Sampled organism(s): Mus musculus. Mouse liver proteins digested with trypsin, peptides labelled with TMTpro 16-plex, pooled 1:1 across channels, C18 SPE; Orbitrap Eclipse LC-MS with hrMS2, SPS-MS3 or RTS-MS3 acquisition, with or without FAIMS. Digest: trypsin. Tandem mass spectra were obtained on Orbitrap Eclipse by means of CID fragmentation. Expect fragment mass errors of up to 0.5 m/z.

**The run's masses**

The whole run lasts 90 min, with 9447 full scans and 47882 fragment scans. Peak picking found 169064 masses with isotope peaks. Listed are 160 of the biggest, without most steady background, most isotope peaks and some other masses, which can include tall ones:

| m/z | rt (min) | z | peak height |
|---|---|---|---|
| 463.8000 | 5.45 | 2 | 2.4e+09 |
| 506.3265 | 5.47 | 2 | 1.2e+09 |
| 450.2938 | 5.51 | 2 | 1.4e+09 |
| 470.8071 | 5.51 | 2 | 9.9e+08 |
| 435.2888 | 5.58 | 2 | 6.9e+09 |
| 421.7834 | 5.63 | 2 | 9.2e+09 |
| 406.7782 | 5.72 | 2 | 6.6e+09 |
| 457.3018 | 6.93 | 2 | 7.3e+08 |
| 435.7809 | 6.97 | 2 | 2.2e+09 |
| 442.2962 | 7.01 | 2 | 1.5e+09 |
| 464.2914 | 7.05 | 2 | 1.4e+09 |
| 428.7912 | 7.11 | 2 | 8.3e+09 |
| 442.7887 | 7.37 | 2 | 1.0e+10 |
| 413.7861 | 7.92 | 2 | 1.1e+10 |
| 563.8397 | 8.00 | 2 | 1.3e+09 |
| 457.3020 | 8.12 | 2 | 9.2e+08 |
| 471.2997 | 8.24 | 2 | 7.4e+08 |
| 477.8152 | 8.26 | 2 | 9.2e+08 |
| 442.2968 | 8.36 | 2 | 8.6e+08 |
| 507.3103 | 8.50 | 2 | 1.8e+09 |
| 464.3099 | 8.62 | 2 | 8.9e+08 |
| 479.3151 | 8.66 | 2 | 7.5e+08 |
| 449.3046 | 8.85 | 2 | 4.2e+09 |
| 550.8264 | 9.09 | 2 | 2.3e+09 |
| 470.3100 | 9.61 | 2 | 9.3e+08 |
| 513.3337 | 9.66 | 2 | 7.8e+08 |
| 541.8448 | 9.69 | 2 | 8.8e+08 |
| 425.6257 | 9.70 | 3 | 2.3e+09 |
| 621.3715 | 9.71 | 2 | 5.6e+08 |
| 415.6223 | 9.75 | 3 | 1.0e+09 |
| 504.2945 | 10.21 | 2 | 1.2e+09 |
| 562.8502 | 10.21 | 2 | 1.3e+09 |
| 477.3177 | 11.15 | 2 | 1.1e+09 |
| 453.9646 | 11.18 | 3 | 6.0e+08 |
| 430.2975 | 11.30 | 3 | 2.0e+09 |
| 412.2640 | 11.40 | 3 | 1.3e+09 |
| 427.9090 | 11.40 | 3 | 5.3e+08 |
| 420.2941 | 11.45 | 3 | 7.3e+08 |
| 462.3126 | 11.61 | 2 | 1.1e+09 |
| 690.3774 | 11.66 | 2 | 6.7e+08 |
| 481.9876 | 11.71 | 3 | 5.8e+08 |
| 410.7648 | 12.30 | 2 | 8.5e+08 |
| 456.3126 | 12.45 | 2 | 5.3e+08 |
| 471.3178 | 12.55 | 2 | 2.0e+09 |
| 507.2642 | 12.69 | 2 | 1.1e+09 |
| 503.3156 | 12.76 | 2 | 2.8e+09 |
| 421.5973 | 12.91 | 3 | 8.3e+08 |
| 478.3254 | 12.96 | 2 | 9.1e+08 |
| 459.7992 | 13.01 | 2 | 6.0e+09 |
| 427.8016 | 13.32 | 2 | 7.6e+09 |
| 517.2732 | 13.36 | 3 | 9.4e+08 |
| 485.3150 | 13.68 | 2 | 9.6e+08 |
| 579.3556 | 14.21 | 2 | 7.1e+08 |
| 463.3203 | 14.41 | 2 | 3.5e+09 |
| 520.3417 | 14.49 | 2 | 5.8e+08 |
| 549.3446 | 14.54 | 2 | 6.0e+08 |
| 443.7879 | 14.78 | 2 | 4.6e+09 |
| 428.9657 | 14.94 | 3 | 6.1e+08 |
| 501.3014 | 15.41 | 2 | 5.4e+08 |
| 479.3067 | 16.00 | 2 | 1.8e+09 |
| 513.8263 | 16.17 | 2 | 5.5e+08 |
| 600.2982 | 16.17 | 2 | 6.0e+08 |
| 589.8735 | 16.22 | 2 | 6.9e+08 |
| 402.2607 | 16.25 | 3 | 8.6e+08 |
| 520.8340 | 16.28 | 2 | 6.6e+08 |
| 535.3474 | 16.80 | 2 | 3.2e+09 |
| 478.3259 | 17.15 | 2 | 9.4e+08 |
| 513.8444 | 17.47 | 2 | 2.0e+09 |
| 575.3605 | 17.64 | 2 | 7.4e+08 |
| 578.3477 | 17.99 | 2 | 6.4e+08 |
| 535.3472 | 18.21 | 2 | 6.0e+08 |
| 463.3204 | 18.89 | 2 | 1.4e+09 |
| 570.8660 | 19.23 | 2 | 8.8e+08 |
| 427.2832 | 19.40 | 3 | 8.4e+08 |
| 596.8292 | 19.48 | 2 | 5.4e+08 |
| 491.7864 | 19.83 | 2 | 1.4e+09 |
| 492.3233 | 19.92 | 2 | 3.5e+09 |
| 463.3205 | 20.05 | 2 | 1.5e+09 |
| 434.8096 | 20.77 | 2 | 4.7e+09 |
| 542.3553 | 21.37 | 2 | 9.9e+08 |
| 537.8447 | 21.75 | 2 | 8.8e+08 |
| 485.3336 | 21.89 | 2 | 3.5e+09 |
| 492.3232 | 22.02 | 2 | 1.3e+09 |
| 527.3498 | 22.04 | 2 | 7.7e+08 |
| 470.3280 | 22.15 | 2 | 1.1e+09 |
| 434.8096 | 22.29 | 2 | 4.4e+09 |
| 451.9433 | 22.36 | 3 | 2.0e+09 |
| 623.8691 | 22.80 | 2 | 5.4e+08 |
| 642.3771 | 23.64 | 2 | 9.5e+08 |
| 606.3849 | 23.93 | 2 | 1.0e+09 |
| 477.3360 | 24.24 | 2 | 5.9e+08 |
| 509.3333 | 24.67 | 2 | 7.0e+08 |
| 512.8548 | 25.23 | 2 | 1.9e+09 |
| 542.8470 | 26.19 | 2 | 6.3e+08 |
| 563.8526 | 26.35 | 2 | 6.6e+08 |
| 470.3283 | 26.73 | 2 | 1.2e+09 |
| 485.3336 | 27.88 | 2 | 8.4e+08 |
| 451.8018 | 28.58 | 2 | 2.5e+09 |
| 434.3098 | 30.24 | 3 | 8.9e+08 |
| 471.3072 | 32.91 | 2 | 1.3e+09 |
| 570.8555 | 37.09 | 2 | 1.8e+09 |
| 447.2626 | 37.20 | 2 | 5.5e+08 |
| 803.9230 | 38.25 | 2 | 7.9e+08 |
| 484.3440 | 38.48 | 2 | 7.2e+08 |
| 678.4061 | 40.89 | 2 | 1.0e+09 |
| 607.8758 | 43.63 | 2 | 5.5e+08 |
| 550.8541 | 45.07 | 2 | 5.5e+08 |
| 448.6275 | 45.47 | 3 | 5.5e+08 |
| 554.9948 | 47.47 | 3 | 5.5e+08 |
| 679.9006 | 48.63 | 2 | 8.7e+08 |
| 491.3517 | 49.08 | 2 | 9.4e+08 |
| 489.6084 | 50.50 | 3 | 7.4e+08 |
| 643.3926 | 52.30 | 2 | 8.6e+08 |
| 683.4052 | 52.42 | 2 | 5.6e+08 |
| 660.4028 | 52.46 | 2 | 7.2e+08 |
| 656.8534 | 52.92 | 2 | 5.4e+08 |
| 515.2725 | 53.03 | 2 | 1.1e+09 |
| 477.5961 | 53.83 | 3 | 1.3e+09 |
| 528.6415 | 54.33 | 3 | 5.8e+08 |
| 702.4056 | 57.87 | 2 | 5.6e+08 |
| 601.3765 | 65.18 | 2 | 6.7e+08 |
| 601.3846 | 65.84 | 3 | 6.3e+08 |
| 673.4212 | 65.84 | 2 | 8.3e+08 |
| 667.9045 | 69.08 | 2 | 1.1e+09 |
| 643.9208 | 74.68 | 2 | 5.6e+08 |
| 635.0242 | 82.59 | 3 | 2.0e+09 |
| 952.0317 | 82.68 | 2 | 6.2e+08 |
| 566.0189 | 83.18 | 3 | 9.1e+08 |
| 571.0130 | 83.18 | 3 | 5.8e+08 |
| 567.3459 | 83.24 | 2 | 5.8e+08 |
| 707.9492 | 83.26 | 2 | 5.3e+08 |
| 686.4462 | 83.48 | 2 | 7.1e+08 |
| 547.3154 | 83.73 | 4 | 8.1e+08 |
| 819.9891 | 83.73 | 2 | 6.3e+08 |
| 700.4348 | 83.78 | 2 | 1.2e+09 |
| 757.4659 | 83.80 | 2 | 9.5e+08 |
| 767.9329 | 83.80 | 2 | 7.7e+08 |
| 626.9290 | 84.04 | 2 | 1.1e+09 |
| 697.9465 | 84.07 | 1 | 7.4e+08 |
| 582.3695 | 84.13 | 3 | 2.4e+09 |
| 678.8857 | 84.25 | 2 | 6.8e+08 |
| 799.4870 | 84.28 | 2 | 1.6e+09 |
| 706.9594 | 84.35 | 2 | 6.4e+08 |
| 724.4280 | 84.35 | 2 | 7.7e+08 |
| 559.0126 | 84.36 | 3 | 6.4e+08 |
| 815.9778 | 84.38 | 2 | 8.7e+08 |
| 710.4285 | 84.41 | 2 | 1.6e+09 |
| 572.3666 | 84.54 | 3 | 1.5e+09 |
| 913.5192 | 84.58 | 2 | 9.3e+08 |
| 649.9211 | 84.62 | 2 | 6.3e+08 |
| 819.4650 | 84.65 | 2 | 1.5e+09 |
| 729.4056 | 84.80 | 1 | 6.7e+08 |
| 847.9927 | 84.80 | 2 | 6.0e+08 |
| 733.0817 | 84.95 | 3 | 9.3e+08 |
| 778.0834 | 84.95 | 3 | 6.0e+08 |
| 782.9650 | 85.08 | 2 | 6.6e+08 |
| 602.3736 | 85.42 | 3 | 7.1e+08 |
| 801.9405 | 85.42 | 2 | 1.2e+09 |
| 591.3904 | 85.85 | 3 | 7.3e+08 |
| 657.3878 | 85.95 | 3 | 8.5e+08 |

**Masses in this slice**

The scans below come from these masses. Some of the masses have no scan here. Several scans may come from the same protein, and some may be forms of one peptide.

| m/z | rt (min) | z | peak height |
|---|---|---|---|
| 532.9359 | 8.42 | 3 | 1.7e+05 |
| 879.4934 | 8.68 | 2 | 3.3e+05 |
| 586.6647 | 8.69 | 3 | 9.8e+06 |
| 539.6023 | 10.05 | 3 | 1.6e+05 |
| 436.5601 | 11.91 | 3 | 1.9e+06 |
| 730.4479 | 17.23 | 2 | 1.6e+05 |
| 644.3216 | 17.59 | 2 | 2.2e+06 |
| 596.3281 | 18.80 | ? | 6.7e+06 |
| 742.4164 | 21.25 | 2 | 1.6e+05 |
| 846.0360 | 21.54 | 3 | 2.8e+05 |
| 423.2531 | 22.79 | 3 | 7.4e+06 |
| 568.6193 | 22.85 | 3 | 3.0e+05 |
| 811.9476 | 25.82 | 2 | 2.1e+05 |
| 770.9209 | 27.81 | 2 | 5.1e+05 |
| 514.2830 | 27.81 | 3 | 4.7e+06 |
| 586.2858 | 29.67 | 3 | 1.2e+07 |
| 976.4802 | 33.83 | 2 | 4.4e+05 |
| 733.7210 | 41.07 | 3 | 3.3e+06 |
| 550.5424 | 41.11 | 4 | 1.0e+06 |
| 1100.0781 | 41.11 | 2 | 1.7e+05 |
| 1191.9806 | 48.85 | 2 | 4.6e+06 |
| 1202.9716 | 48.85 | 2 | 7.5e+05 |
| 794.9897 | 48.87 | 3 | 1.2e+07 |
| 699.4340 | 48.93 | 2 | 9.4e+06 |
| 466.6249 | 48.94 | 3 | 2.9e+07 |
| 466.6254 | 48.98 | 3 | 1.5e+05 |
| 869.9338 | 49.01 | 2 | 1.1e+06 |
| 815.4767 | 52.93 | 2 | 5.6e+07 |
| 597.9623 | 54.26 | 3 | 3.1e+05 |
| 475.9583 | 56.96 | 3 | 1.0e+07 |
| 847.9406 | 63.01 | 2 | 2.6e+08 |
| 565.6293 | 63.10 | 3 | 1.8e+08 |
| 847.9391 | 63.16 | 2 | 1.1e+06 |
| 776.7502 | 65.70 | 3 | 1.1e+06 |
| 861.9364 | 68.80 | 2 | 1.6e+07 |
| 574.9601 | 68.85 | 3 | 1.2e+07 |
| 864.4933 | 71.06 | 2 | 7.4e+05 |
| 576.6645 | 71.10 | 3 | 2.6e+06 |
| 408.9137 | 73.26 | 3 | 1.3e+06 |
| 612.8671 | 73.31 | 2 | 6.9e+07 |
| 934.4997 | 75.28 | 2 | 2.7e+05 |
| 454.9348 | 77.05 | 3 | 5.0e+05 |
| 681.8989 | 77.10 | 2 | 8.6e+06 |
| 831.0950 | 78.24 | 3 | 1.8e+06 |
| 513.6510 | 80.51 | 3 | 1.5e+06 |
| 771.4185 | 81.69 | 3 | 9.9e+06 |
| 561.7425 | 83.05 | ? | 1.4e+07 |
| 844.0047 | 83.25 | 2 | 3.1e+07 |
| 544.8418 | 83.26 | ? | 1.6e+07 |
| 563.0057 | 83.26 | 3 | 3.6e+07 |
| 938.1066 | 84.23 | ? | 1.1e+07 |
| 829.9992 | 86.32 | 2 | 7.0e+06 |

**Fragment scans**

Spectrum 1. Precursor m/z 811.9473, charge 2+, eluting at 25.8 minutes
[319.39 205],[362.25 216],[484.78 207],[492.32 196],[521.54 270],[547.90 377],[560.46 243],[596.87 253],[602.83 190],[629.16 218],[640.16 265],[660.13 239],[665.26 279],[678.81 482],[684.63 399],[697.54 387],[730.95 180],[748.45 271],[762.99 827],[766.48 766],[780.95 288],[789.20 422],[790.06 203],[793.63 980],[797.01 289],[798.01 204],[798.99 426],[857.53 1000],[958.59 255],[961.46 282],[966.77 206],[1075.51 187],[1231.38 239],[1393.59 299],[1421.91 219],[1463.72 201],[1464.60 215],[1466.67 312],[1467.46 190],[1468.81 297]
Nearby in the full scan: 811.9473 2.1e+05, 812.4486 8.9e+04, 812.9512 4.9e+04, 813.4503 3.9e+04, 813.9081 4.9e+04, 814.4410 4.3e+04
Labelled peaks: 857.53 y5, 958.59 y6, 1231.38 y9, 665.26 b4, 766.48 b5, 1075.51 b8, 560.46 b3-H2O, 748.45 b5-H2O
Top candidate: (+304.21)-SDASTPPS(+27.99)PK(+304.21), 0.40; none of these, 0.60

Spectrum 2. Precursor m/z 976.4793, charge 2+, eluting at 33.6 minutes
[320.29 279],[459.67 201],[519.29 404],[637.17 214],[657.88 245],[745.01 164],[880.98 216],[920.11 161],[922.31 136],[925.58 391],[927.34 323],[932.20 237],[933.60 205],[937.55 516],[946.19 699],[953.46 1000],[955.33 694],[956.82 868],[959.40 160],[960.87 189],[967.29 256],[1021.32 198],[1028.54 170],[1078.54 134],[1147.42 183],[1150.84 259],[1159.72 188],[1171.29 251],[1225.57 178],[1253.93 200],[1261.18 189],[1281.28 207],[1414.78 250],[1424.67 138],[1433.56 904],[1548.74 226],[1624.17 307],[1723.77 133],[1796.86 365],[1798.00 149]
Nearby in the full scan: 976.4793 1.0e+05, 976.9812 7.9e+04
Labelled peaks: 745.01 y6, 1433.56 y13, 1548.74 y14, 519.29 b2, 1021.32 b7, 1078.54 b8, 967.29 parent-H2O++
Top candidate: (+304.21)-VDNSSLTGESEPQT(+27.99)R, 0.50; (+304.21)-VDNSSLTGES(+27.99)EPQTR, 0.35; none of these, 0.15
Same sequence; the site is what is uncertain.

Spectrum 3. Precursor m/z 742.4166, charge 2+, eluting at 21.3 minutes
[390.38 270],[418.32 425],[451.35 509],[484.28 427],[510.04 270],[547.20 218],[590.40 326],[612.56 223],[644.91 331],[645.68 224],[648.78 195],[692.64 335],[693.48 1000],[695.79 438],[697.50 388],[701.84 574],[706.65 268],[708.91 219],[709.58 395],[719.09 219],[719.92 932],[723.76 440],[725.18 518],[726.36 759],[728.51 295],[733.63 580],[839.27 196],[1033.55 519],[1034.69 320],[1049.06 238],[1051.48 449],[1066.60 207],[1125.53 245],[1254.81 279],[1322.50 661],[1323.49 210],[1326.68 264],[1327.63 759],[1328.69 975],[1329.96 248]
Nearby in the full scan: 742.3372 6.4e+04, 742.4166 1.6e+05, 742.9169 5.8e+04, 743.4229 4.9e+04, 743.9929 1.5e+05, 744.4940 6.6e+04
Labelled peaks: no ion series assigned
Top candidate: no reliable match

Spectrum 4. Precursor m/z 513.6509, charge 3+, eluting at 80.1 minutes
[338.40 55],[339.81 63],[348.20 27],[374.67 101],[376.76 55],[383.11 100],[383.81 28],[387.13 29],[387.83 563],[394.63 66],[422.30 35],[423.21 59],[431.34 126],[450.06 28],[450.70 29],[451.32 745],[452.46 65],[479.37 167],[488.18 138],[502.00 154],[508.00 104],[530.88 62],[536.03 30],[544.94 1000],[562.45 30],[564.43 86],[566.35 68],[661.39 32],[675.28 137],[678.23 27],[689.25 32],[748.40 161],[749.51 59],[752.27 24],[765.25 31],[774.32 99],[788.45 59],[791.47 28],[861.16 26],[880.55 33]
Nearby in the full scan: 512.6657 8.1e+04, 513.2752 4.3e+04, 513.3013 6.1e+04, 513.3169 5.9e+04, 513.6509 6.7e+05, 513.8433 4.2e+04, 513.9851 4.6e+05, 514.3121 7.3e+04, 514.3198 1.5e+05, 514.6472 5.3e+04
Labelled peaks: 451.32 y1, 564.43 y2, 383.11 y4++, 562.45 b2, 675.28 b3, 774.32 b4, 387.83 b4++, 431.34 b5++, 488.18 b6++, 544.94 b7++, 661.39 y3-NH3, 748.40 y4-NH3, 479.37 b6-H2O++, 374.67 y4-NH3++ or y4-H2O++, 508.00 parent-H2O+++, 452.46 y1 13C, 749.51 y4-NH3 13C
Top candidate: (+304.21)-T(+27.99)QLVSNLK(+304.21), 0.85; none of these, 0.15

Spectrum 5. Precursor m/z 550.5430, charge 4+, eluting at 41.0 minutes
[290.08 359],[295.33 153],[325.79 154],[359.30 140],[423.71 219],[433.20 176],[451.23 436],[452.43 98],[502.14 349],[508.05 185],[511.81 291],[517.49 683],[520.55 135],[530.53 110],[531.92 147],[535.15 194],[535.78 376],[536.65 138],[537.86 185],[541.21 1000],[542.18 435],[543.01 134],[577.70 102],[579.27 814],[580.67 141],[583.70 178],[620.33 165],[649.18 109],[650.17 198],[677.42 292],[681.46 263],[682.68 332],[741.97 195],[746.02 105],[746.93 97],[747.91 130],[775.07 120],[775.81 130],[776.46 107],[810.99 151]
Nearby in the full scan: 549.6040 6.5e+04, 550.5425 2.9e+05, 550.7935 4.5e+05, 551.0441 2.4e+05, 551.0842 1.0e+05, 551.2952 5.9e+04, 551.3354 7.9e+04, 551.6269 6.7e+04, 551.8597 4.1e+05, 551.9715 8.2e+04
Labelled peaks: 451.23 y1, 579.27 y2, 290.08 y2++, 325.79 y3++, 620.33 y7++, 677.42 y8++, 741.97 y9++, 433.20 b1, 682.68 b9++, 775.81 b10++, 810.99 b11++, 535.78 b7-H2O++
Top candidate: (+304.21)-QVGQENQM(+15.99)QWAQK(+304.21), 0.99

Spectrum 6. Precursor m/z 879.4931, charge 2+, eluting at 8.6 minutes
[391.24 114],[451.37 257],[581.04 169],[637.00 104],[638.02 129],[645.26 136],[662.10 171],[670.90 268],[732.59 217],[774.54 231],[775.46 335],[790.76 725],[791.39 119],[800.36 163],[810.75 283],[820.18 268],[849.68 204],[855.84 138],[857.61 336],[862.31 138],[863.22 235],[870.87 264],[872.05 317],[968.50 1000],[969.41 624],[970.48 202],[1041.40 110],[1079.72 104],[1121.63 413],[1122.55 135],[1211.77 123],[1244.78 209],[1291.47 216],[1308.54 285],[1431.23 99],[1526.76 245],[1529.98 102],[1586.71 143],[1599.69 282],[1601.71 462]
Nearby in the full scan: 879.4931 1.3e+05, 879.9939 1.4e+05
Labelled peaks: 451.37 y1, 774.54 y4, 968.50 y6, 790.76 b4, 1121.63 b7, 645.26 b3-NH3, 870.87 parent-H2O++, 969.41 y6 13C, 1122.55 b7 13C
Top candidate: (+304.21)-TQQQPPHGEK(+304.21), 0.95

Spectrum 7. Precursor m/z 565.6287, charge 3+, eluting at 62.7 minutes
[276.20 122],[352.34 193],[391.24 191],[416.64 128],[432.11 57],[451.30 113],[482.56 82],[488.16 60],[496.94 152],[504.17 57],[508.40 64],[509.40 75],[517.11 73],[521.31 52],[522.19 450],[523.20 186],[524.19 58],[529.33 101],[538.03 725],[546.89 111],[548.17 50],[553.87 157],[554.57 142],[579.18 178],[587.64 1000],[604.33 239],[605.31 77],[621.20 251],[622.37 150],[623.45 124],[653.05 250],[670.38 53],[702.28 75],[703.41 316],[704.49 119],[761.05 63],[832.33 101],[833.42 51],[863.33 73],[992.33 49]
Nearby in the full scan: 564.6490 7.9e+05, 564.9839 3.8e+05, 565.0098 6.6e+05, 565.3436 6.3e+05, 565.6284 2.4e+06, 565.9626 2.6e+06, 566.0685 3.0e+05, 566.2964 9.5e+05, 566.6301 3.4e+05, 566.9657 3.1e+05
Labelled peaks: 276.20 y2, 391.24 y3, 522.19 y4, 621.20 y5, 863.33 y7, 432.11 y7++, 992.33 y8, 496.94 y8++, 604.33 b3, 703.41 b4, 352.34 b4++, 832.33 b5, 538.03 b7++, 587.64 b8++, 653.05 b9++, 761.05 b11++, 504.17 y4-H2O, 523.20 y4 13C, 605.31 b3 13C, 704.49 b4 13C, 833.42 b5 13C
Top candidate: (+304.21)-ADIVENQVMDTR, 0.99

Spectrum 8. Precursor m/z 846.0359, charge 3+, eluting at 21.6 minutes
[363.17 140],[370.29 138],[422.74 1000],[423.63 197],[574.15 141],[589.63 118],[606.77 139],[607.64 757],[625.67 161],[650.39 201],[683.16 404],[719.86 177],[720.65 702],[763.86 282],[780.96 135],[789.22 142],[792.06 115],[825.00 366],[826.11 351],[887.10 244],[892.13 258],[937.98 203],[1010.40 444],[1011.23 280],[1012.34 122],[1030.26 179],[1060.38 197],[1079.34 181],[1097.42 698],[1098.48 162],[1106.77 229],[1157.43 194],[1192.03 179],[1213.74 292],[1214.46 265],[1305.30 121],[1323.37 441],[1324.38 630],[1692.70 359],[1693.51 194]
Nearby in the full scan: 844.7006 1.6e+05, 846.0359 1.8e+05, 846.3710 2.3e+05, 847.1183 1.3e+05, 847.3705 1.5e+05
Labelled peaks: 363.17 y3, 650.39 y6, 422.74 y8++, 1213.74 y12, 607.64 y12++, 720.65 y14++, 763.86 y15++, 1010.40 b9, 1097.42 b10, 1692.70 b16, 1030.26 b20++, 1079.34 b10-H2O, 1011.23 b9 13C, 1693.51 b16 13C
Top candidate: (+42.01)-MEHSPEEGASPEPSGQPPATDSTR, 0.90

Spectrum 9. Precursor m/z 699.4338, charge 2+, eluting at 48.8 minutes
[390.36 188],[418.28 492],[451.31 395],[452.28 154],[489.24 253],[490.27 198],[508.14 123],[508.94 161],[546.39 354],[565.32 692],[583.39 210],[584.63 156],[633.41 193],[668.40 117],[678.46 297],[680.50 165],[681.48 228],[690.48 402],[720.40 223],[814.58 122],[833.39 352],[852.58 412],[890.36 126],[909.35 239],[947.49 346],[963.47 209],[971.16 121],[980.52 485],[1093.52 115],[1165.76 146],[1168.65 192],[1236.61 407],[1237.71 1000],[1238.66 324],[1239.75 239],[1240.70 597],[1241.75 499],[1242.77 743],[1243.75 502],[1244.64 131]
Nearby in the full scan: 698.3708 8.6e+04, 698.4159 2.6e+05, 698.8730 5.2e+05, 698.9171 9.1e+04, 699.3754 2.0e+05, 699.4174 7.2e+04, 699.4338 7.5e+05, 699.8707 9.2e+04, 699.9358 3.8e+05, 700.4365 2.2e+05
Labelled peaks: 451.31 y1, 565.32 y3, 678.46 y4, 852.58 y6, 980.52 y7, 418.28 b1, 546.39 b2, 633.41 b3, 720.40 b4, 833.39 b5, 890.36 b6, 947.49 b7, 963.47 y7-NH3, 390.36 a1, 690.48 parent-H2O++, 452.28 y1 13C
Top candidate: (+304.21)-IQSSLGGK(+304.21), 0.99

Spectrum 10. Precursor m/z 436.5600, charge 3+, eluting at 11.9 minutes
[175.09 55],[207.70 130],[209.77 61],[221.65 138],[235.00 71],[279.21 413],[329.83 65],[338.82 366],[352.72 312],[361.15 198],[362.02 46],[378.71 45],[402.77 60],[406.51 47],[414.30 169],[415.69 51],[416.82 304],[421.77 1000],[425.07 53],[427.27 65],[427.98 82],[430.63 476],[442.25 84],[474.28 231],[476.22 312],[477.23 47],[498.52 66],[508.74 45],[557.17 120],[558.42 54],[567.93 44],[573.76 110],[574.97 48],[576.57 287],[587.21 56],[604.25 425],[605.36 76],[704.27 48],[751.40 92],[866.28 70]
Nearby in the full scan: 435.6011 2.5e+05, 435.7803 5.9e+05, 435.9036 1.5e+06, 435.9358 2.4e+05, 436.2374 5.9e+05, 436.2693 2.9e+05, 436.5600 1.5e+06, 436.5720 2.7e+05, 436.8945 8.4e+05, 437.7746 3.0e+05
Labelled peaks: 175.09 y1, 361.15 y3, 476.22 y4, 604.25 y5, 751.40 y6, 866.28 y7, 442.25 b1, 221.65 b1++, 557.17 b2, 279.21 b2++, 704.27 b3, 352.72 b3++, 416.82 b4++, 474.28 b5++, 587.21 y5-NH3, 508.74 b6-H2O++, 414.30 a1, 430.63 parent-H2O+++, 362.02 y3 13C, 477.23 y4 13C, 605.36 y5 13C
Top candidate: (+304.21)-HDFQDSVR, 0.99

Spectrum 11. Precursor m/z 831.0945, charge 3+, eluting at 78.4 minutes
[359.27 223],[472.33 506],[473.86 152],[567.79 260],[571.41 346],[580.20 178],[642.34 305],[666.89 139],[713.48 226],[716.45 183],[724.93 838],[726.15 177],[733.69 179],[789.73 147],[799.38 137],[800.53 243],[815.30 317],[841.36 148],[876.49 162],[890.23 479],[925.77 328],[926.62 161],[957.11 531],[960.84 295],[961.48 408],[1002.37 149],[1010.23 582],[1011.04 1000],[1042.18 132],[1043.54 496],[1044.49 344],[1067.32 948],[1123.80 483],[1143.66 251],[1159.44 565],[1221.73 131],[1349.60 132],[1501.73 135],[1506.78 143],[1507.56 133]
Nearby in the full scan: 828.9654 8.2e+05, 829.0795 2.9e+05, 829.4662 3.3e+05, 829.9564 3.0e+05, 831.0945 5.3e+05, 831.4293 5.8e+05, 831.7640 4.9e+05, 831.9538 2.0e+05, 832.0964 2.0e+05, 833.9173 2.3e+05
Labelled peaks: no ion series assigned
Top candidate: none found

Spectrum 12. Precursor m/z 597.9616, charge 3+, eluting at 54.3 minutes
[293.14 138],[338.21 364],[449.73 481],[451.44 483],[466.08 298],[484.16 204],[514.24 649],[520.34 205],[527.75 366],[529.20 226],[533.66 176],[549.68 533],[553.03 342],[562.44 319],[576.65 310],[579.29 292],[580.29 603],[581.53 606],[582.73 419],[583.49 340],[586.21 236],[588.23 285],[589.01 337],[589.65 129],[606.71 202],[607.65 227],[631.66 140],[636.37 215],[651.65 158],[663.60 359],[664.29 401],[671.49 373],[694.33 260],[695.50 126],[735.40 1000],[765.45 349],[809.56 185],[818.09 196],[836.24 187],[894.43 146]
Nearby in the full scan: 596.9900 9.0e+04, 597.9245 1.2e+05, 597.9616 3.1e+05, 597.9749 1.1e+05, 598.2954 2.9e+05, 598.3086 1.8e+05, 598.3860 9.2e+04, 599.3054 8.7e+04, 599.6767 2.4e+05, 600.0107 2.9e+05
Labelled peaks: 338.21 y2, 579.29 y4, 694.33 y5, 765.45 y6, 894.43 y7, 529.20 y8++, 636.37 b3, 735.40 b4, 514.24 b6++, 549.68 b7++, 607.65 b8++, 664.29 b9++, 809.56 b11++, 520.34 y8-H2O++, 695.50 y5 13C
Top candidate: (+304.21)-EDSVYEADLQYR, 0.99

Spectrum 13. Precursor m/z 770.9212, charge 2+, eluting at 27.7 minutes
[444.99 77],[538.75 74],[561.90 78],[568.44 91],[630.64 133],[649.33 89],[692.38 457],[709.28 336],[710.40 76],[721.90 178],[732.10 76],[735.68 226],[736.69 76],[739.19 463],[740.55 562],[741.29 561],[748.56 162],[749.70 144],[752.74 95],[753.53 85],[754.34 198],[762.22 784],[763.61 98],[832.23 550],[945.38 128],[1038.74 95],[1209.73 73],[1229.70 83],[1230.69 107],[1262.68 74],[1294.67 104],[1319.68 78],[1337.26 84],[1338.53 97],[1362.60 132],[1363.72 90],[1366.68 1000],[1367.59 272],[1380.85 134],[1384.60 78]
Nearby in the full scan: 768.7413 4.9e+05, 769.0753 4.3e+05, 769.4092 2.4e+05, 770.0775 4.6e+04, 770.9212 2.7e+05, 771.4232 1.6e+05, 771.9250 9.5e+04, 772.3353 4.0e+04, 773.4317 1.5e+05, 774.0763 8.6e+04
Labelled peaks: 832.23 y6, 568.44 y8++, 709.28 b3, 1229.70 b7, 1366.68 b8, 692.38 b3-NH3, 762.22 parent-H2O++, 710.40 b3 13C, 1367.59 b8 13C
Top candidate: (+304.21)-TFRPPYYHR, 0.98

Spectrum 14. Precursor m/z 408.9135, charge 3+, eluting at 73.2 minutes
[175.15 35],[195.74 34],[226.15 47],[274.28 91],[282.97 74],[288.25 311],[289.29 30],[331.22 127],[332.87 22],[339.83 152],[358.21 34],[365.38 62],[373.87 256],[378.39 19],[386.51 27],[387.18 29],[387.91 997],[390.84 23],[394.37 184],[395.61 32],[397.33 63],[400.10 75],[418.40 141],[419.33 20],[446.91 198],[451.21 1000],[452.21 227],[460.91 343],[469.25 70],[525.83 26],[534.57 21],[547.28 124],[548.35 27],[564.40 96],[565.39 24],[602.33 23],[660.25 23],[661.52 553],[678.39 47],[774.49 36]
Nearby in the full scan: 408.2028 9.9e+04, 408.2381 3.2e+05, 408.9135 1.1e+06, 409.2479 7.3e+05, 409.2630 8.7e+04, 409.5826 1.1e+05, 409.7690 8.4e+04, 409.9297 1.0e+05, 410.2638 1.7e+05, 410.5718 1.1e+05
Labelled peaks: 175.15 y1, 288.25 y2, 451.21 y3, 226.15 y3++, 564.40 y4, 678.39 y5, 339.83 y5++, 418.40 b1, 547.28 b2, 661.52 b3, 774.49 b4, 387.91 b4++, 469.25 b5++, 525.83 b6++, 274.28 b2++ or y4-NH3++, 419.33 b1 13C, 452.21 y3 13C, 548.35 b2 13C, 565.39 y4 13C
Top candidate: (+304.21)-IENIYLR, 0.98

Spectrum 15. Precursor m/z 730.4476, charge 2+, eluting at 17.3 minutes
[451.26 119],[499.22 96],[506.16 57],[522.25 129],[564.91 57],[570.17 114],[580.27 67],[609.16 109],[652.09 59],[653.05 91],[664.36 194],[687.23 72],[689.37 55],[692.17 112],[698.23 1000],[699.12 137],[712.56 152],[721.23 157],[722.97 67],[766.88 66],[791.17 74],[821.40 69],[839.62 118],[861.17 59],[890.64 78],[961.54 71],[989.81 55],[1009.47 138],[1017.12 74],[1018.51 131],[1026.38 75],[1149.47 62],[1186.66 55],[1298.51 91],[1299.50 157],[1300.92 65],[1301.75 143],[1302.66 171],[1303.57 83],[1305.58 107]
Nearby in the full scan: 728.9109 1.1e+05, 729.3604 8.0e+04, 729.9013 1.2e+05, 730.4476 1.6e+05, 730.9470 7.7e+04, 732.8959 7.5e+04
Labelled peaks: 451.26 y1, 522.25 y2, 961.54 y7, 1018.51 y8, 499.22 b2, 570.17 b3, 1009.47 b8, 821.40 b6-H2O, 721.23 parent-H2O++
Top candidate: (+304.21)-HGAAPTVAK(+304.21), 0.99

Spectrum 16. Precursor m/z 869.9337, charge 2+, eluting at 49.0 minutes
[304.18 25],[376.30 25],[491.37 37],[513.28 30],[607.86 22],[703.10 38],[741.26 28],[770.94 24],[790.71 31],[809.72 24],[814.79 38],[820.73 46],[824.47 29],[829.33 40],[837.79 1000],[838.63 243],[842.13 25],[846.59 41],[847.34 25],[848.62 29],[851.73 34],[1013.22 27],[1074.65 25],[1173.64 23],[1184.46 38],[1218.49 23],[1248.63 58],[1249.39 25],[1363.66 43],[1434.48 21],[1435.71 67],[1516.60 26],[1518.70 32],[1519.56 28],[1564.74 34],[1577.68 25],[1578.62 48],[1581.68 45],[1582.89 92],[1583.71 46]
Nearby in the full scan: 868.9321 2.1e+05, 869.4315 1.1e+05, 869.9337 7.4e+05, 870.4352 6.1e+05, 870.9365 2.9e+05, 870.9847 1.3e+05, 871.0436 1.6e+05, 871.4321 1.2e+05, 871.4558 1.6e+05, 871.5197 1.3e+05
Labelled peaks: 304.18 y2, 1248.63 y10, 1363.66 y11, 376.30 b1, 491.37 b2, 1074.65 b7, 1173.64 b8, 1435.71 b10, 1564.74 b11
Top candidate: (+304.21)-ADIVENQVM(+15.99)DT(+27.99)R, 0.40; none of these, 0.60

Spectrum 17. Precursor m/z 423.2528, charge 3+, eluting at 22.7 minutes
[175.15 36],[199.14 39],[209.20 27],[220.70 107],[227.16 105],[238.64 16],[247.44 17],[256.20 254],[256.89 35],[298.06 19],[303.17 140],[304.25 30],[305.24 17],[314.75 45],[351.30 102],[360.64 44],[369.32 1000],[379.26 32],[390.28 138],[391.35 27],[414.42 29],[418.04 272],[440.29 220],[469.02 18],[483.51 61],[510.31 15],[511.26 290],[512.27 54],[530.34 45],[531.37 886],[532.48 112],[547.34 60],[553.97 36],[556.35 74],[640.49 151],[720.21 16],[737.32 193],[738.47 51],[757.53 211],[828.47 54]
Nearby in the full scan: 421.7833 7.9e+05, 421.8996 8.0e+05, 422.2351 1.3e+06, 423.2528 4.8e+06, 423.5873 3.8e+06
Labelled peaks: 175.15 y1, 303.17 y2, 440.29 y3, 220.70 y3++, 511.26 y4, 256.20 y4++, 737.32 y6, 369.32 y6++, 531.37 b2, 757.53 b4, 379.26 b4++, 828.47 b5, 483.51 b6++, 547.34 b7++, 390.28 a1, 512.27 y4 13C, 532.48 b2 13C, 738.47 y6 13C
Top candidate: (+304.21)-ILPEAHQR, 0.99

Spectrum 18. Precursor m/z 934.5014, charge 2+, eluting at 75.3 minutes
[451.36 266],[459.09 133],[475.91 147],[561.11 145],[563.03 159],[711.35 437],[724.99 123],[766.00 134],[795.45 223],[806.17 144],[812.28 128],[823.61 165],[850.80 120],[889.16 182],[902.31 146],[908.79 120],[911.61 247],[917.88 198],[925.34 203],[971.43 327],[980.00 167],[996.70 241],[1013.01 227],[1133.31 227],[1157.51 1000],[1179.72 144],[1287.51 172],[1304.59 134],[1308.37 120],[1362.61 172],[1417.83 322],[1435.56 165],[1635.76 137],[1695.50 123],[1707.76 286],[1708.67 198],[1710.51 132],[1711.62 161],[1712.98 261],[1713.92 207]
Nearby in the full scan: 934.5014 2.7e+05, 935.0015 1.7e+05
Labelled peaks: 451.36 y1, 711.35 y3, 1435.56 y9, 812.28 b4, 1157.51 b7, 1304.59 b8, 1417.83 b9, 795.45 b4-NH3, 1287.51 b8-NH3, 925.34 parent-H2O++
Top candidate: (+304.21)-QESYTEDFIK(+304.21), 0.95

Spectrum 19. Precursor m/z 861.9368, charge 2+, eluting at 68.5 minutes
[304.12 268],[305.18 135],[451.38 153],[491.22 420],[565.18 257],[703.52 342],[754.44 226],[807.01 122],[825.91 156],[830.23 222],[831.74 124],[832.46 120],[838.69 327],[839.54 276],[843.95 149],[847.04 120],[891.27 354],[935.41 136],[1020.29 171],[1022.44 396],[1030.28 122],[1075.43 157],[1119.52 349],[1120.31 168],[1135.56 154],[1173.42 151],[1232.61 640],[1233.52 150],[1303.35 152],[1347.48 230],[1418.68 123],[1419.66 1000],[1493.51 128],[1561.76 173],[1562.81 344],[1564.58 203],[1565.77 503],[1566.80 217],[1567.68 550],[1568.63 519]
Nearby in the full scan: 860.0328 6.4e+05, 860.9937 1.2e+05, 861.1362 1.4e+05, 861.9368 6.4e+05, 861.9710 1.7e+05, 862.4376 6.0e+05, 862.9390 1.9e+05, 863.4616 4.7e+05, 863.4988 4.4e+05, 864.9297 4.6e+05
Relative to scan 7, the neutral mass is about 27.99 Da heavier. The peaks in common include that scan's b4 and b5. Shifted by that mass: that scan's y2 to 304.12, y7 to 891.27, y8 to 1020.29.
Labelled peaks: 304.12 y2, 891.27 y7, 1020.29 y8, 1119.52 y9, 1232.61 y10, 1347.48 y11, 491.22 b2, 703.52 b4, 832.46 b5, 1173.42 b8, 1419.66 b10, 1233.52 y10 13C
Top candidate: (+304.21)-ADIVENQVMDT(+27.99)R, 0.90

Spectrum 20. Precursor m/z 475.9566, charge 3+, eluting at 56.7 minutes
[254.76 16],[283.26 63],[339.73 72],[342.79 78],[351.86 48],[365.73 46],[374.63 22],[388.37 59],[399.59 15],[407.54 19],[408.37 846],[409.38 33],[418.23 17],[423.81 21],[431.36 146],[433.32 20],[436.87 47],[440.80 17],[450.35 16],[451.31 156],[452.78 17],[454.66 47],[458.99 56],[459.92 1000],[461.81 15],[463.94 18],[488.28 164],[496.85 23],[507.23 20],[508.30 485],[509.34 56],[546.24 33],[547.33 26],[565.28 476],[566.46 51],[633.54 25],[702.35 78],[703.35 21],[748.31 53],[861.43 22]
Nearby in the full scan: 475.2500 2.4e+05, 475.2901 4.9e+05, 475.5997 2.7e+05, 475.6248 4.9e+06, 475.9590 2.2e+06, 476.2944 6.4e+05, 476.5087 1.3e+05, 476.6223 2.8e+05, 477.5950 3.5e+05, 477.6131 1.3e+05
Against scan 9, the neutral mass is about 27.99 Da heavier. Recurring here: that scan's b1, b2, y1 and y3. Shifted by that mass: that scan's b4 to 748.31, b5 to 861.43.
Labelled peaks: 451.31 y1, 508.30 y2, 565.28 y3, 283.26 y3++, 339.73 y4++, 418.23 b1, 546.24 b2, 748.31 b4, 374.63 b4++, 861.43 b5, 431.36 b5++, 459.92 b6++, 488.28 b7++, 433.32 y1-H2O, 365.73 b4-H2O++, 509.34 y2 13C, 566.46 y3 13C
Top candidate: (+304.21)-IQSS(+27.99)LGGK(+304.21), 0.75; (+304.21)-IQS(+27.99)SLGGK(+304.21), 0.15
Same sequence; the site is what is uncertain.

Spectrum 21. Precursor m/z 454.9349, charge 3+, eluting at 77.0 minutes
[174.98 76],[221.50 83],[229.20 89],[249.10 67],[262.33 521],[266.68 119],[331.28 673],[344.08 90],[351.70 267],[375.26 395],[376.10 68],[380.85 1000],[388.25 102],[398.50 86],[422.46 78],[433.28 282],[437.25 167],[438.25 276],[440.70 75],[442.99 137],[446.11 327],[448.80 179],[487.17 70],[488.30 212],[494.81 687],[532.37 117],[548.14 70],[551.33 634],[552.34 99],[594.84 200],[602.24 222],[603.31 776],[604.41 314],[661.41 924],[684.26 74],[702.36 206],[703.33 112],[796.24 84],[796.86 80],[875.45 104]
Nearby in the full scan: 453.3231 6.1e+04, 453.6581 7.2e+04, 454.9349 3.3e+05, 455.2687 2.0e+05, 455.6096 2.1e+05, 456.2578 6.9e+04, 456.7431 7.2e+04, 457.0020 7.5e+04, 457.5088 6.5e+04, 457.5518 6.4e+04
Labelled peaks: 174.98 y1, 262.33 y2, 375.26 y3, 488.30 y4, 603.31 y5, 702.36 y6, 351.70 y6++, 433.28 b1, 532.37 b2, 266.68 b2++, 661.41 b3, 331.28 b3++, 380.85 b4++, 875.45 b5, 438.25 b5++, 494.81 b6++, 551.33 b7++, 594.84 b8++, 376.10 y3 13C, 604.41 y5 13C, 703.33 y6 13C
Top candidate: (+304.21)-QVEVDLLSR, 0.99

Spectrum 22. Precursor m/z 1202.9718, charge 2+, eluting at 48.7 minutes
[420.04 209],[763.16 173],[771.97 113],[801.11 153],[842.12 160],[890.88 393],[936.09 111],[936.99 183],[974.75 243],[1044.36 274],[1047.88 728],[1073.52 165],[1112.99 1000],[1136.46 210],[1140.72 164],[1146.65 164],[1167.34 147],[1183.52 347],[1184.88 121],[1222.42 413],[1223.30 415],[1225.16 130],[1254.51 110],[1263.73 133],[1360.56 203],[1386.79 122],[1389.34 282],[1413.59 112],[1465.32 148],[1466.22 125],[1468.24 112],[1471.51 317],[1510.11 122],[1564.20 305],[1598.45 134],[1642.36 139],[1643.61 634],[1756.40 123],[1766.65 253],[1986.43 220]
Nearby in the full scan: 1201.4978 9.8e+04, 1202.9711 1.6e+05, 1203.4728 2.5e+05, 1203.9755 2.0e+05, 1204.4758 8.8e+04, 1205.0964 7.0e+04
Labelled peaks: 763.16 y6, 1222.42 y11, 1465.32 y14, 1564.20 y15, 420.04 b1, 1183.52 b8, 1642.36 b13, 1466.22 y14 13C
Top candidate: (+304.21)-DYEEVGADSAEGDDEGEEY plus a sodium ion in place of a proton (+21.982 Da), site not determined, 0.40; none of these, 0.60

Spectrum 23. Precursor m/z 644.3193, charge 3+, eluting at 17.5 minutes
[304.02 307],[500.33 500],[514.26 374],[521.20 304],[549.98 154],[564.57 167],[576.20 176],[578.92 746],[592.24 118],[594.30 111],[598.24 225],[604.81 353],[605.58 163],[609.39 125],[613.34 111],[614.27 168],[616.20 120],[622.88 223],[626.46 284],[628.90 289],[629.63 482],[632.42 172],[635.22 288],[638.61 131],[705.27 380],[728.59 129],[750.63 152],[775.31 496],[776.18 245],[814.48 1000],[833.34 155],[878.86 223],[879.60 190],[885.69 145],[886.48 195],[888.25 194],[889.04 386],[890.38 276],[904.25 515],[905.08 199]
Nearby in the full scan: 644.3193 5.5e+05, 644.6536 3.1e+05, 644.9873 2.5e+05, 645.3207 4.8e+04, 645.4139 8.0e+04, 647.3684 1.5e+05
Labelled peaks: 304.02 y2, 775.31 y6, 904.25 y7, 521.20 y8++, 728.59 y12++, 576.20 b3, 705.27 b4, 833.34 b5, 890.38 b6, 514.26 b7++, 578.92 b8++, 635.22 b9++, 814.48 b12++, 878.86 b13++, 626.46 b9-H2O++, 776.18 y6 13C, 905.08 y7 13C
Top candidate: (+304.21)-AVTEQGHELS(+27.99)NEER, 0.85; none of these, 0.15

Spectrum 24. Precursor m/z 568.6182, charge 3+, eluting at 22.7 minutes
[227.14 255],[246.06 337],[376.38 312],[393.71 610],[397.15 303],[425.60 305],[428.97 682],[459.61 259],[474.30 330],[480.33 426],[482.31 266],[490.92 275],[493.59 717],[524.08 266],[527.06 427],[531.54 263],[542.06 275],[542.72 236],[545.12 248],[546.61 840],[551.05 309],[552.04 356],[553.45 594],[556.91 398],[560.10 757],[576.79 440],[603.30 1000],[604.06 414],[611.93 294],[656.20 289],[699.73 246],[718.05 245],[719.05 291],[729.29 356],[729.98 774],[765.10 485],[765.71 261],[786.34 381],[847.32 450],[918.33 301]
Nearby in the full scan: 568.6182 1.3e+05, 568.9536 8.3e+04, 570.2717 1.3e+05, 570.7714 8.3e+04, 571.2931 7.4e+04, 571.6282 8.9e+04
Labelled peaks: 246.06 y2, 474.30 y4, 603.30 y5, 847.32 y7, 918.33 y8, 459.61 y8++, 524.08 y9++, 786.34 b5, 428.97 b6++, 493.59 b7++, 551.05 b8++, 729.98 b11++, 765.71 b12++, 542.72 b8-H2O++ or b8-NH3++, 656.20 y12-NH3++ or y12-H2O++
Top candidate: (+304.21)-APSPEAEDEEVAR, 0.99

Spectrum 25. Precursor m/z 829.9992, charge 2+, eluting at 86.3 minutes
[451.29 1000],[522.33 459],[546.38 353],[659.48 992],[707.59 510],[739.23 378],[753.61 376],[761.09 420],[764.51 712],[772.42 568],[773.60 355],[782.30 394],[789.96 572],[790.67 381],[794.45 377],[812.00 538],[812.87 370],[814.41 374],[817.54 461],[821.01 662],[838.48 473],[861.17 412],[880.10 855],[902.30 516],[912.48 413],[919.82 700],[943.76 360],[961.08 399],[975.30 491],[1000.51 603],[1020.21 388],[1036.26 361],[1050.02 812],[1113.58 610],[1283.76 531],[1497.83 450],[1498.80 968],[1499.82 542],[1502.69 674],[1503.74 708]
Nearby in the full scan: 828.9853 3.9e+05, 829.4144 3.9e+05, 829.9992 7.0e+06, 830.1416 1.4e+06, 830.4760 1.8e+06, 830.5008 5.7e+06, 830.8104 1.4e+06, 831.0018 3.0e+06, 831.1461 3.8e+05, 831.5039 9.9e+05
Labelled peaks: 814.41 y8, 1000.51 y9, 1113.58 y10, 1283.76 y12, 546.38 b3, 659.48 b4, 821.01 parent-H2O++
Top candidate: (+304.21)-AGLLWALAAALER, 0.90

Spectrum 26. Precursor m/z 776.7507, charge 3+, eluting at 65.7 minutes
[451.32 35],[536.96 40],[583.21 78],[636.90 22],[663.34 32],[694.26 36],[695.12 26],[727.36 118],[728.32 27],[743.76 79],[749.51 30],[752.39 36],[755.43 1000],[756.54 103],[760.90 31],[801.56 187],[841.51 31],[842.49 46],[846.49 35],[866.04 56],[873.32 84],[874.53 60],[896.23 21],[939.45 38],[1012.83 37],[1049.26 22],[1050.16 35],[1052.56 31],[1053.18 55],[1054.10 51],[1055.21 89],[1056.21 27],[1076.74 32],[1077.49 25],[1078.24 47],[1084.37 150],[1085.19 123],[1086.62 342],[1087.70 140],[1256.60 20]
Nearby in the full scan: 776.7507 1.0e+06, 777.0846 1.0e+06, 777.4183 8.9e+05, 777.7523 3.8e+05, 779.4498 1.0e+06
Labelled peaks: 451.32 y1, 727.36 y3, 842.49 y4, 1256.60 y7, 873.32 y9++, 583.21 b2, 536.96 b4++, 694.26 b6++, 801.56 b8++, 866.04 b9++, 939.45 b10++, 728.32 y3 13C
Top candidate: (+304.21)-YDGK(+304.21)WEVDEM(+15.99)K(+304.21), 0.99

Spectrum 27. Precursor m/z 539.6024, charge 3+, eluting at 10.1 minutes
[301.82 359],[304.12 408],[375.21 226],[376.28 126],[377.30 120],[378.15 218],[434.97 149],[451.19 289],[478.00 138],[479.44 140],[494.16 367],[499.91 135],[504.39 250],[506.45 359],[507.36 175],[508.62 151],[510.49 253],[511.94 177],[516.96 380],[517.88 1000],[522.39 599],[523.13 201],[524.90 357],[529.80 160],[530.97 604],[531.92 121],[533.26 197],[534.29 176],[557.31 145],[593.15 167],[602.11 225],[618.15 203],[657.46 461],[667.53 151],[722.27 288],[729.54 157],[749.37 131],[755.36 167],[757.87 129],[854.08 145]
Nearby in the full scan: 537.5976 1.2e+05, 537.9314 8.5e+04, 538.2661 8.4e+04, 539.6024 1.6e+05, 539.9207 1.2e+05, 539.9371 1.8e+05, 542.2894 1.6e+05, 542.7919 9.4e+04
Labelled peaks: 304.12 y2, 504.39 y4, 618.15 y5, 755.36 y6, 378.15 y6++, 434.97 y7++, 508.62 y8++, 602.11 b2, 301.82 b2++, 749.37 b3, 375.21 b3++, 557.31 b6++, 593.15 b7++, 657.46 b8++, 722.27 b9++
Top candidate: (+304.21)-C(+57.02)HFIHNAEER, 0.99

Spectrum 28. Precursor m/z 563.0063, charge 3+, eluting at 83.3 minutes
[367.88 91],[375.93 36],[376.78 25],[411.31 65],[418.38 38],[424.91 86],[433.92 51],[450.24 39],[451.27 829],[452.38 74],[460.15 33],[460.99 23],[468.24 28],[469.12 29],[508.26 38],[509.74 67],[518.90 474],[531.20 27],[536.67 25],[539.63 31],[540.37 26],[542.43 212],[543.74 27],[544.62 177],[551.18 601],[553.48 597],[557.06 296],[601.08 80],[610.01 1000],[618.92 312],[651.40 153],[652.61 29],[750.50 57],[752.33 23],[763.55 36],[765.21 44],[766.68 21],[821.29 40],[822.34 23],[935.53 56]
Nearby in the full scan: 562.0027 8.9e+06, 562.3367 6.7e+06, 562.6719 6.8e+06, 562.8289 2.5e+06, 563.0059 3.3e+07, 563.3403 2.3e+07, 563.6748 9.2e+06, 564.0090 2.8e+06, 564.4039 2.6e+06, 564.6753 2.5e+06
Labelled peaks: 451.27 y1, 651.40 y3, 752.33 y4, 433.92 y5++, 418.38 b1, 750.50 b4, 411.31 b5++, 935.53 b6, 468.24 b6++, 518.90 b7++, 618.92 b9++, 367.88 y4-H2O++, 424.91 y5-H2O++, 553.48 b8-H2O++, 610.01 b9-H2O++, 557.06 parent-H2O+++, 452.38 y1 13C
Top candidate: (+304.21)-IFGQANTSLK(+304.21), 0.99

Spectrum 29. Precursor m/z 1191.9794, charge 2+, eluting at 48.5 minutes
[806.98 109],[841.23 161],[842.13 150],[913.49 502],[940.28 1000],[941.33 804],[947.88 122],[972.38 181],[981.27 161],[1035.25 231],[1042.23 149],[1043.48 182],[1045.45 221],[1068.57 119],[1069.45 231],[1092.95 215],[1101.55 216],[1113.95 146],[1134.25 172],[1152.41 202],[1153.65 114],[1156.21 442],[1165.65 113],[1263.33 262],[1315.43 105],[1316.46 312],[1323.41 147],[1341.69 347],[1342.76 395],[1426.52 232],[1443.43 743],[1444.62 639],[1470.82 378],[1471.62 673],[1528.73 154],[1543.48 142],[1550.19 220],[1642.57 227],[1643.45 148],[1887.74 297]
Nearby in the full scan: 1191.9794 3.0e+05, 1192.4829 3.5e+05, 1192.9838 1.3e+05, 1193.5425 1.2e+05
Labelled peaks: 913.49 y8, 1042.23 y9, 1315.43 y12, 1443.43 y14, 841.23 b4, 940.28 b5, 1068.57 b7, 1341.69 b10, 1470.82 b11, 1642.57 b13, 1165.65 b8-H2O, 1444.62 y14 13C, 1643.45 b13 13C
Top candidate: (+304.21)-DYEEVGADSAEGDDEGEEY, 0.90

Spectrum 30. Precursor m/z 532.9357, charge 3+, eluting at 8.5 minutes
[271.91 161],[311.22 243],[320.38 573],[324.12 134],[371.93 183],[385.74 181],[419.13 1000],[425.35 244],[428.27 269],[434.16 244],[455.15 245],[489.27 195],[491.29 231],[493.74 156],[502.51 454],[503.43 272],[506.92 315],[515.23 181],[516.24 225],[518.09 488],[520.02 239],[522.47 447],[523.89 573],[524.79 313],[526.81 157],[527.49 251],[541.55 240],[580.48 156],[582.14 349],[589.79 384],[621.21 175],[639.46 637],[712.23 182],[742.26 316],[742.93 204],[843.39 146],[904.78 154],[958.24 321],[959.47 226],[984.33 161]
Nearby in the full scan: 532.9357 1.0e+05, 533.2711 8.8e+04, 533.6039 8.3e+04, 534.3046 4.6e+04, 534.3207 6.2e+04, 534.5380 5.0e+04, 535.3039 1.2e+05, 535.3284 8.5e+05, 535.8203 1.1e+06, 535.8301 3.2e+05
Labelled peaks: 320.38 y5++, 428.27 y7++, 984.33 y8, 541.55 y9++, 589.79 y10++, 419.13 b1, 516.24 b2, 742.26 b4, 843.39 b5, 958.24 b6, 712.23 b10++, 621.21 y5-H2O, 311.22 y5-H2O++, 526.81 parent-H2O+++
Top candidate: (+304.21)-NPPETDPTEHR, 0.99

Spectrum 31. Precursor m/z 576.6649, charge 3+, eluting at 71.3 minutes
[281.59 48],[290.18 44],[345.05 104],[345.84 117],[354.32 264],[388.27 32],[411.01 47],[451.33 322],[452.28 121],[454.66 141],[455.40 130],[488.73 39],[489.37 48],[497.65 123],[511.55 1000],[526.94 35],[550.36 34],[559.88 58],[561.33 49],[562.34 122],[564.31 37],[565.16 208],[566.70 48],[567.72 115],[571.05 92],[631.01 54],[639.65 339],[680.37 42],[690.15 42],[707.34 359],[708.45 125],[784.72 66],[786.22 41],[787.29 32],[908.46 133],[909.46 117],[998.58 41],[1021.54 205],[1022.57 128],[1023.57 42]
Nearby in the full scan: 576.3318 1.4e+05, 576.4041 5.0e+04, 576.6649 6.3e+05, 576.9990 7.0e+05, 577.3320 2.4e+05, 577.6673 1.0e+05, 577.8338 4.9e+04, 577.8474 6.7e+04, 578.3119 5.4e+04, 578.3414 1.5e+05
Labelled peaks: 451.33 y1, 290.18 y2++, 707.34 y3, 354.32 y3++, 411.01 y4++, 680.37 b3, 908.46 b5, 454.66 b5++, 1021.54 b6, 511.55 b6++, 639.65 b8++, 561.33 y2-H2O, 562.34 y2-NH3, 571.05 parent-H2O+++, 452.28 y1 13C, 708.45 y3 13C, 1022.57 b6 13C
Top candidate: (+304.21)-MIMNNIQQK(+304.21), 0.99

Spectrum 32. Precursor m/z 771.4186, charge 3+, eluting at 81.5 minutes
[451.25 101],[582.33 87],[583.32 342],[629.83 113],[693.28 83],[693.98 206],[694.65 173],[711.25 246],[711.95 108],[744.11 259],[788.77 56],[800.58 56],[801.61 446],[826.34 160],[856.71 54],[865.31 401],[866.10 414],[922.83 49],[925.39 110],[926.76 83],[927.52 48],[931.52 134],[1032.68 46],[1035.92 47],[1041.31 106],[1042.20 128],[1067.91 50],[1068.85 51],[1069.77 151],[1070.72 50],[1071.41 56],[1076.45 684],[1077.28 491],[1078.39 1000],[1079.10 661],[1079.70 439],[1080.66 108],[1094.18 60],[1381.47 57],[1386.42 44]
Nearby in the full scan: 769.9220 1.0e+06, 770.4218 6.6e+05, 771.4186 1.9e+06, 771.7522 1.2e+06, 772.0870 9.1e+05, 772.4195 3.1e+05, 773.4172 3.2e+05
Compared with scan 26, the neutral mass is about 16.00 Da lighter. The peaks in common include scan 26's b2, b6++, b8++, b9++ and y1. Moved by the same mass, divided by the ion's charge: scan 26's b10++ to 931.52, y3 to 711.25, y4 to 826.34, y9++ to 865.31.
Labelled peaks: 451.25 y1, 582.33 y2, 711.25 y3, 826.34 y4, 925.39 y5, 865.31 y9++, 583.32 b2, 629.83 b5++, 694.65 b6++, 744.11 b7++, 801.61 b8++, 866.10 b9++, 931.52 b10++, 693.28 y3-H2O
Top candidate: (+304.21)-YDGK(+304.21)WEVDEMK(+304.21), 0.99

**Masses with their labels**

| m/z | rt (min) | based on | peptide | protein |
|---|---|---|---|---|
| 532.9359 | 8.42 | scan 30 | (+304.21)-NPPETDPTEHR | Ces1b |
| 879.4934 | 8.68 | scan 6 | (+304.21)-TQQQPPHGEK(+304.21) | Vars1 |
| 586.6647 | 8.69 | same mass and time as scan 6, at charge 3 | (+304.21)-TQQQPPHGEK(+304.21) | Vars1 |
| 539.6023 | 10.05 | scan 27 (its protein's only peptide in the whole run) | (+304.21)-C(+57.02)HFIHNAEER | Zfp36l1 (rests on one peptide) |
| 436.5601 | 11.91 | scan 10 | (+304.21)-HDFQDSVR | Itga1 |
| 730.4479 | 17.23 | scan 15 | (+304.21)-HGAAPTVAK(+304.21) | Aldh16a1 |
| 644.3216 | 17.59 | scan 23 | (+304.21)-AVTEQGHELS(+27.99)NEER | Ywhab |
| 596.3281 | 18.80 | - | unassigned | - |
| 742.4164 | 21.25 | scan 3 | unassigned | - |
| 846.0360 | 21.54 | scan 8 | (+42.01)-MEHSPEEGASPEPSGQPPATDSTR | Esyt1 |
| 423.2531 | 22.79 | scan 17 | (+304.21)-ILPEAHQR | Vars1 |
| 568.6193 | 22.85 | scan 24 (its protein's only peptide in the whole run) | (+304.21)-APSPEAEDEEVAR | Rdh13 (rests on one peptide) |
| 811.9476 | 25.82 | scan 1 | (+304.21)-SDASTPPS(+27.99)PK(+304.21) (only a guess) | Canx, if the peptide is right |
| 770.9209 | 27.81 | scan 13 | (+304.21)-TFRPPYYHR | Hgd |
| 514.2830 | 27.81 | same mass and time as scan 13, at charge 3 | (+304.21)-TFRPPYYHR | Hgd |
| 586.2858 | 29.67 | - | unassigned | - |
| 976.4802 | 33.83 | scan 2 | (+304.21)-VDNSSLTGESEPQT(+27.99)R (site uncertain) | Atp1a1 (or a close relative) |
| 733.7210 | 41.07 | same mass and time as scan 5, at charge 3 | (+304.21)-QVGQENQM(+15.99)QWAQK(+304.21) | Gstz1 |
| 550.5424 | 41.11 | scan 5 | (+304.21)-QVGQENQM(+15.99)QWAQK(+304.21) | Gstz1 |
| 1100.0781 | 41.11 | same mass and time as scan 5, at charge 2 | (+304.21)-QVGQENQM(+15.99)QWAQK(+304.21) | Gstz1 |
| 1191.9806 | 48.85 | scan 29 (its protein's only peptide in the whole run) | (+304.21)-DYEEVGADSAEGDDEGEEY | Tuba1c (rests on one peptide) |
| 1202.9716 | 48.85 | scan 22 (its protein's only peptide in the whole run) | (+304.21)-DYEEVGADSAEGDDEGEEY and a sodium ion in place of a proton (+21.982 Da), position not fixed by the fragments (only a guess) | Tuba1c, if the peptide is right (rests on one peptide) |
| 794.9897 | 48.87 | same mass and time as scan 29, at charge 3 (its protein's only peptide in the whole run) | (+304.21)-DYEEVGADSAEGDDEGEEY | Tuba1c (rests on one peptide) |
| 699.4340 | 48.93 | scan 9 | (+304.21)-IQSSLGGK(+304.21) | Acsl1 |
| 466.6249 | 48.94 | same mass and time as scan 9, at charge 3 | (+304.21)-IQSSLGGK(+304.21) | Acsl1 |
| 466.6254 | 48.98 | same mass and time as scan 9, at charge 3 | (+304.21)-IQSSLGGK(+304.21) | Acsl1 |
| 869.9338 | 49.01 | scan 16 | (+304.21)-ADIVENQVM(+15.99)DT(+27.99)R (only a guess) | Gstm1, if the peptide is right |
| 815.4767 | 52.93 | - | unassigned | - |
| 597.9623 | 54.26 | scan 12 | (+304.21)-EDSVYEADLQYR | Itga1 |
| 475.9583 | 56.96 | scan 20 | (+304.21)-IQSS(+27.99)LGGK(+304.21) (site uncertain) | Acsl1 |
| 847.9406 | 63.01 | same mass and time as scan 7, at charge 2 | (+304.21)-ADIVENQVMDTR | Gstm1 |
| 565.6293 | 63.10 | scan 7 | (+304.21)-ADIVENQVMDTR | Gstm1 |
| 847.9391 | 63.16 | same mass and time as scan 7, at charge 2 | (+304.21)-ADIVENQVMDTR | Gstm1 |
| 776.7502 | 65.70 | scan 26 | (+304.21)-YDGK(+304.21)WEVDEM(+15.99)K(+304.21) | Canx |
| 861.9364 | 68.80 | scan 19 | (+304.21)-ADIVENQVMDT(+27.99)R | Gstm1 |
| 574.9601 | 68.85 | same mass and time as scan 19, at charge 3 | (+304.21)-ADIVENQVMDT(+27.99)R | Gstm1 |
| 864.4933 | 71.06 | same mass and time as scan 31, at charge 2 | (+304.21)-MIMNNIQQK(+304.21) | Sec24d |
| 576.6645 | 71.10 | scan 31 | (+304.21)-MIMNNIQQK(+304.21) | Sec24d |
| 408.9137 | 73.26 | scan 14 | (+304.21)-IENIYLR | Acsl1 (or a close relative) |
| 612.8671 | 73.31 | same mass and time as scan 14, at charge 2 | (+304.21)-IENIYLR | Acsl1 (or a close relative) |
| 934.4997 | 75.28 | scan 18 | (+304.21)-QESYTEDFIK(+304.21) | Mrps9 |
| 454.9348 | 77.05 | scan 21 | (+304.21)-QVEVDLLSR | Cers2 |
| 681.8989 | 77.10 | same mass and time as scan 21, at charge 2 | (+304.21)-QVEVDLLSR | Cers2 |
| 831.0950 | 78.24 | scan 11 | unassigned | - |
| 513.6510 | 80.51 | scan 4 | (+304.21)-T(+27.99)QLVSNLK(+304.21) | Got2 |
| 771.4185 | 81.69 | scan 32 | (+304.21)-YDGK(+304.21)WEVDEMK(+304.21) | Canx |
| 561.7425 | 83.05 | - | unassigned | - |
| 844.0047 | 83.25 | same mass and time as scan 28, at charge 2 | (+304.21)-IFGQANTSLK(+304.21) | Acsl1 |
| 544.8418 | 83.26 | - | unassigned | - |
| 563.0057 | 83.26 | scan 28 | (+304.21)-IFGQANTSLK(+304.21) | Acsl1 |
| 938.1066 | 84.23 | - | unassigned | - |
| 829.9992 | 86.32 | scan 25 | (+304.21)-AGLLWALAAALER | Aldh16a1 |

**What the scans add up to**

- Scans 6 and 17: 2 peptides of Valine--tRNA ligase (Vars1, Q9Z1Q9). These scans cover residues 253-262 and 699-706 of its 1263 residues.
- Scans 9, 14, 20 and 28: 3 peptides of Long-chain-fatty-acid--CoA ligase 1 (Acsl1, P41216). These scans cover residues 378-387, 421-428 and 574-580 of its 699 residues. 1 of the peptides could also come from a close relative.
- Scans 10 and 12: 2 peptides of Integrin alpha-1 (Itga1, Q3V3R4). These scans cover residues 711-722 and 766-773 of its 1179 residues.
- Scans 15 and 25: 2 peptides of Aldehyde dehydrogenase family 16 member A1 (Aldh16a1, Q571I9). These scans cover residues 589-601 and 613-621 of its 802 residues.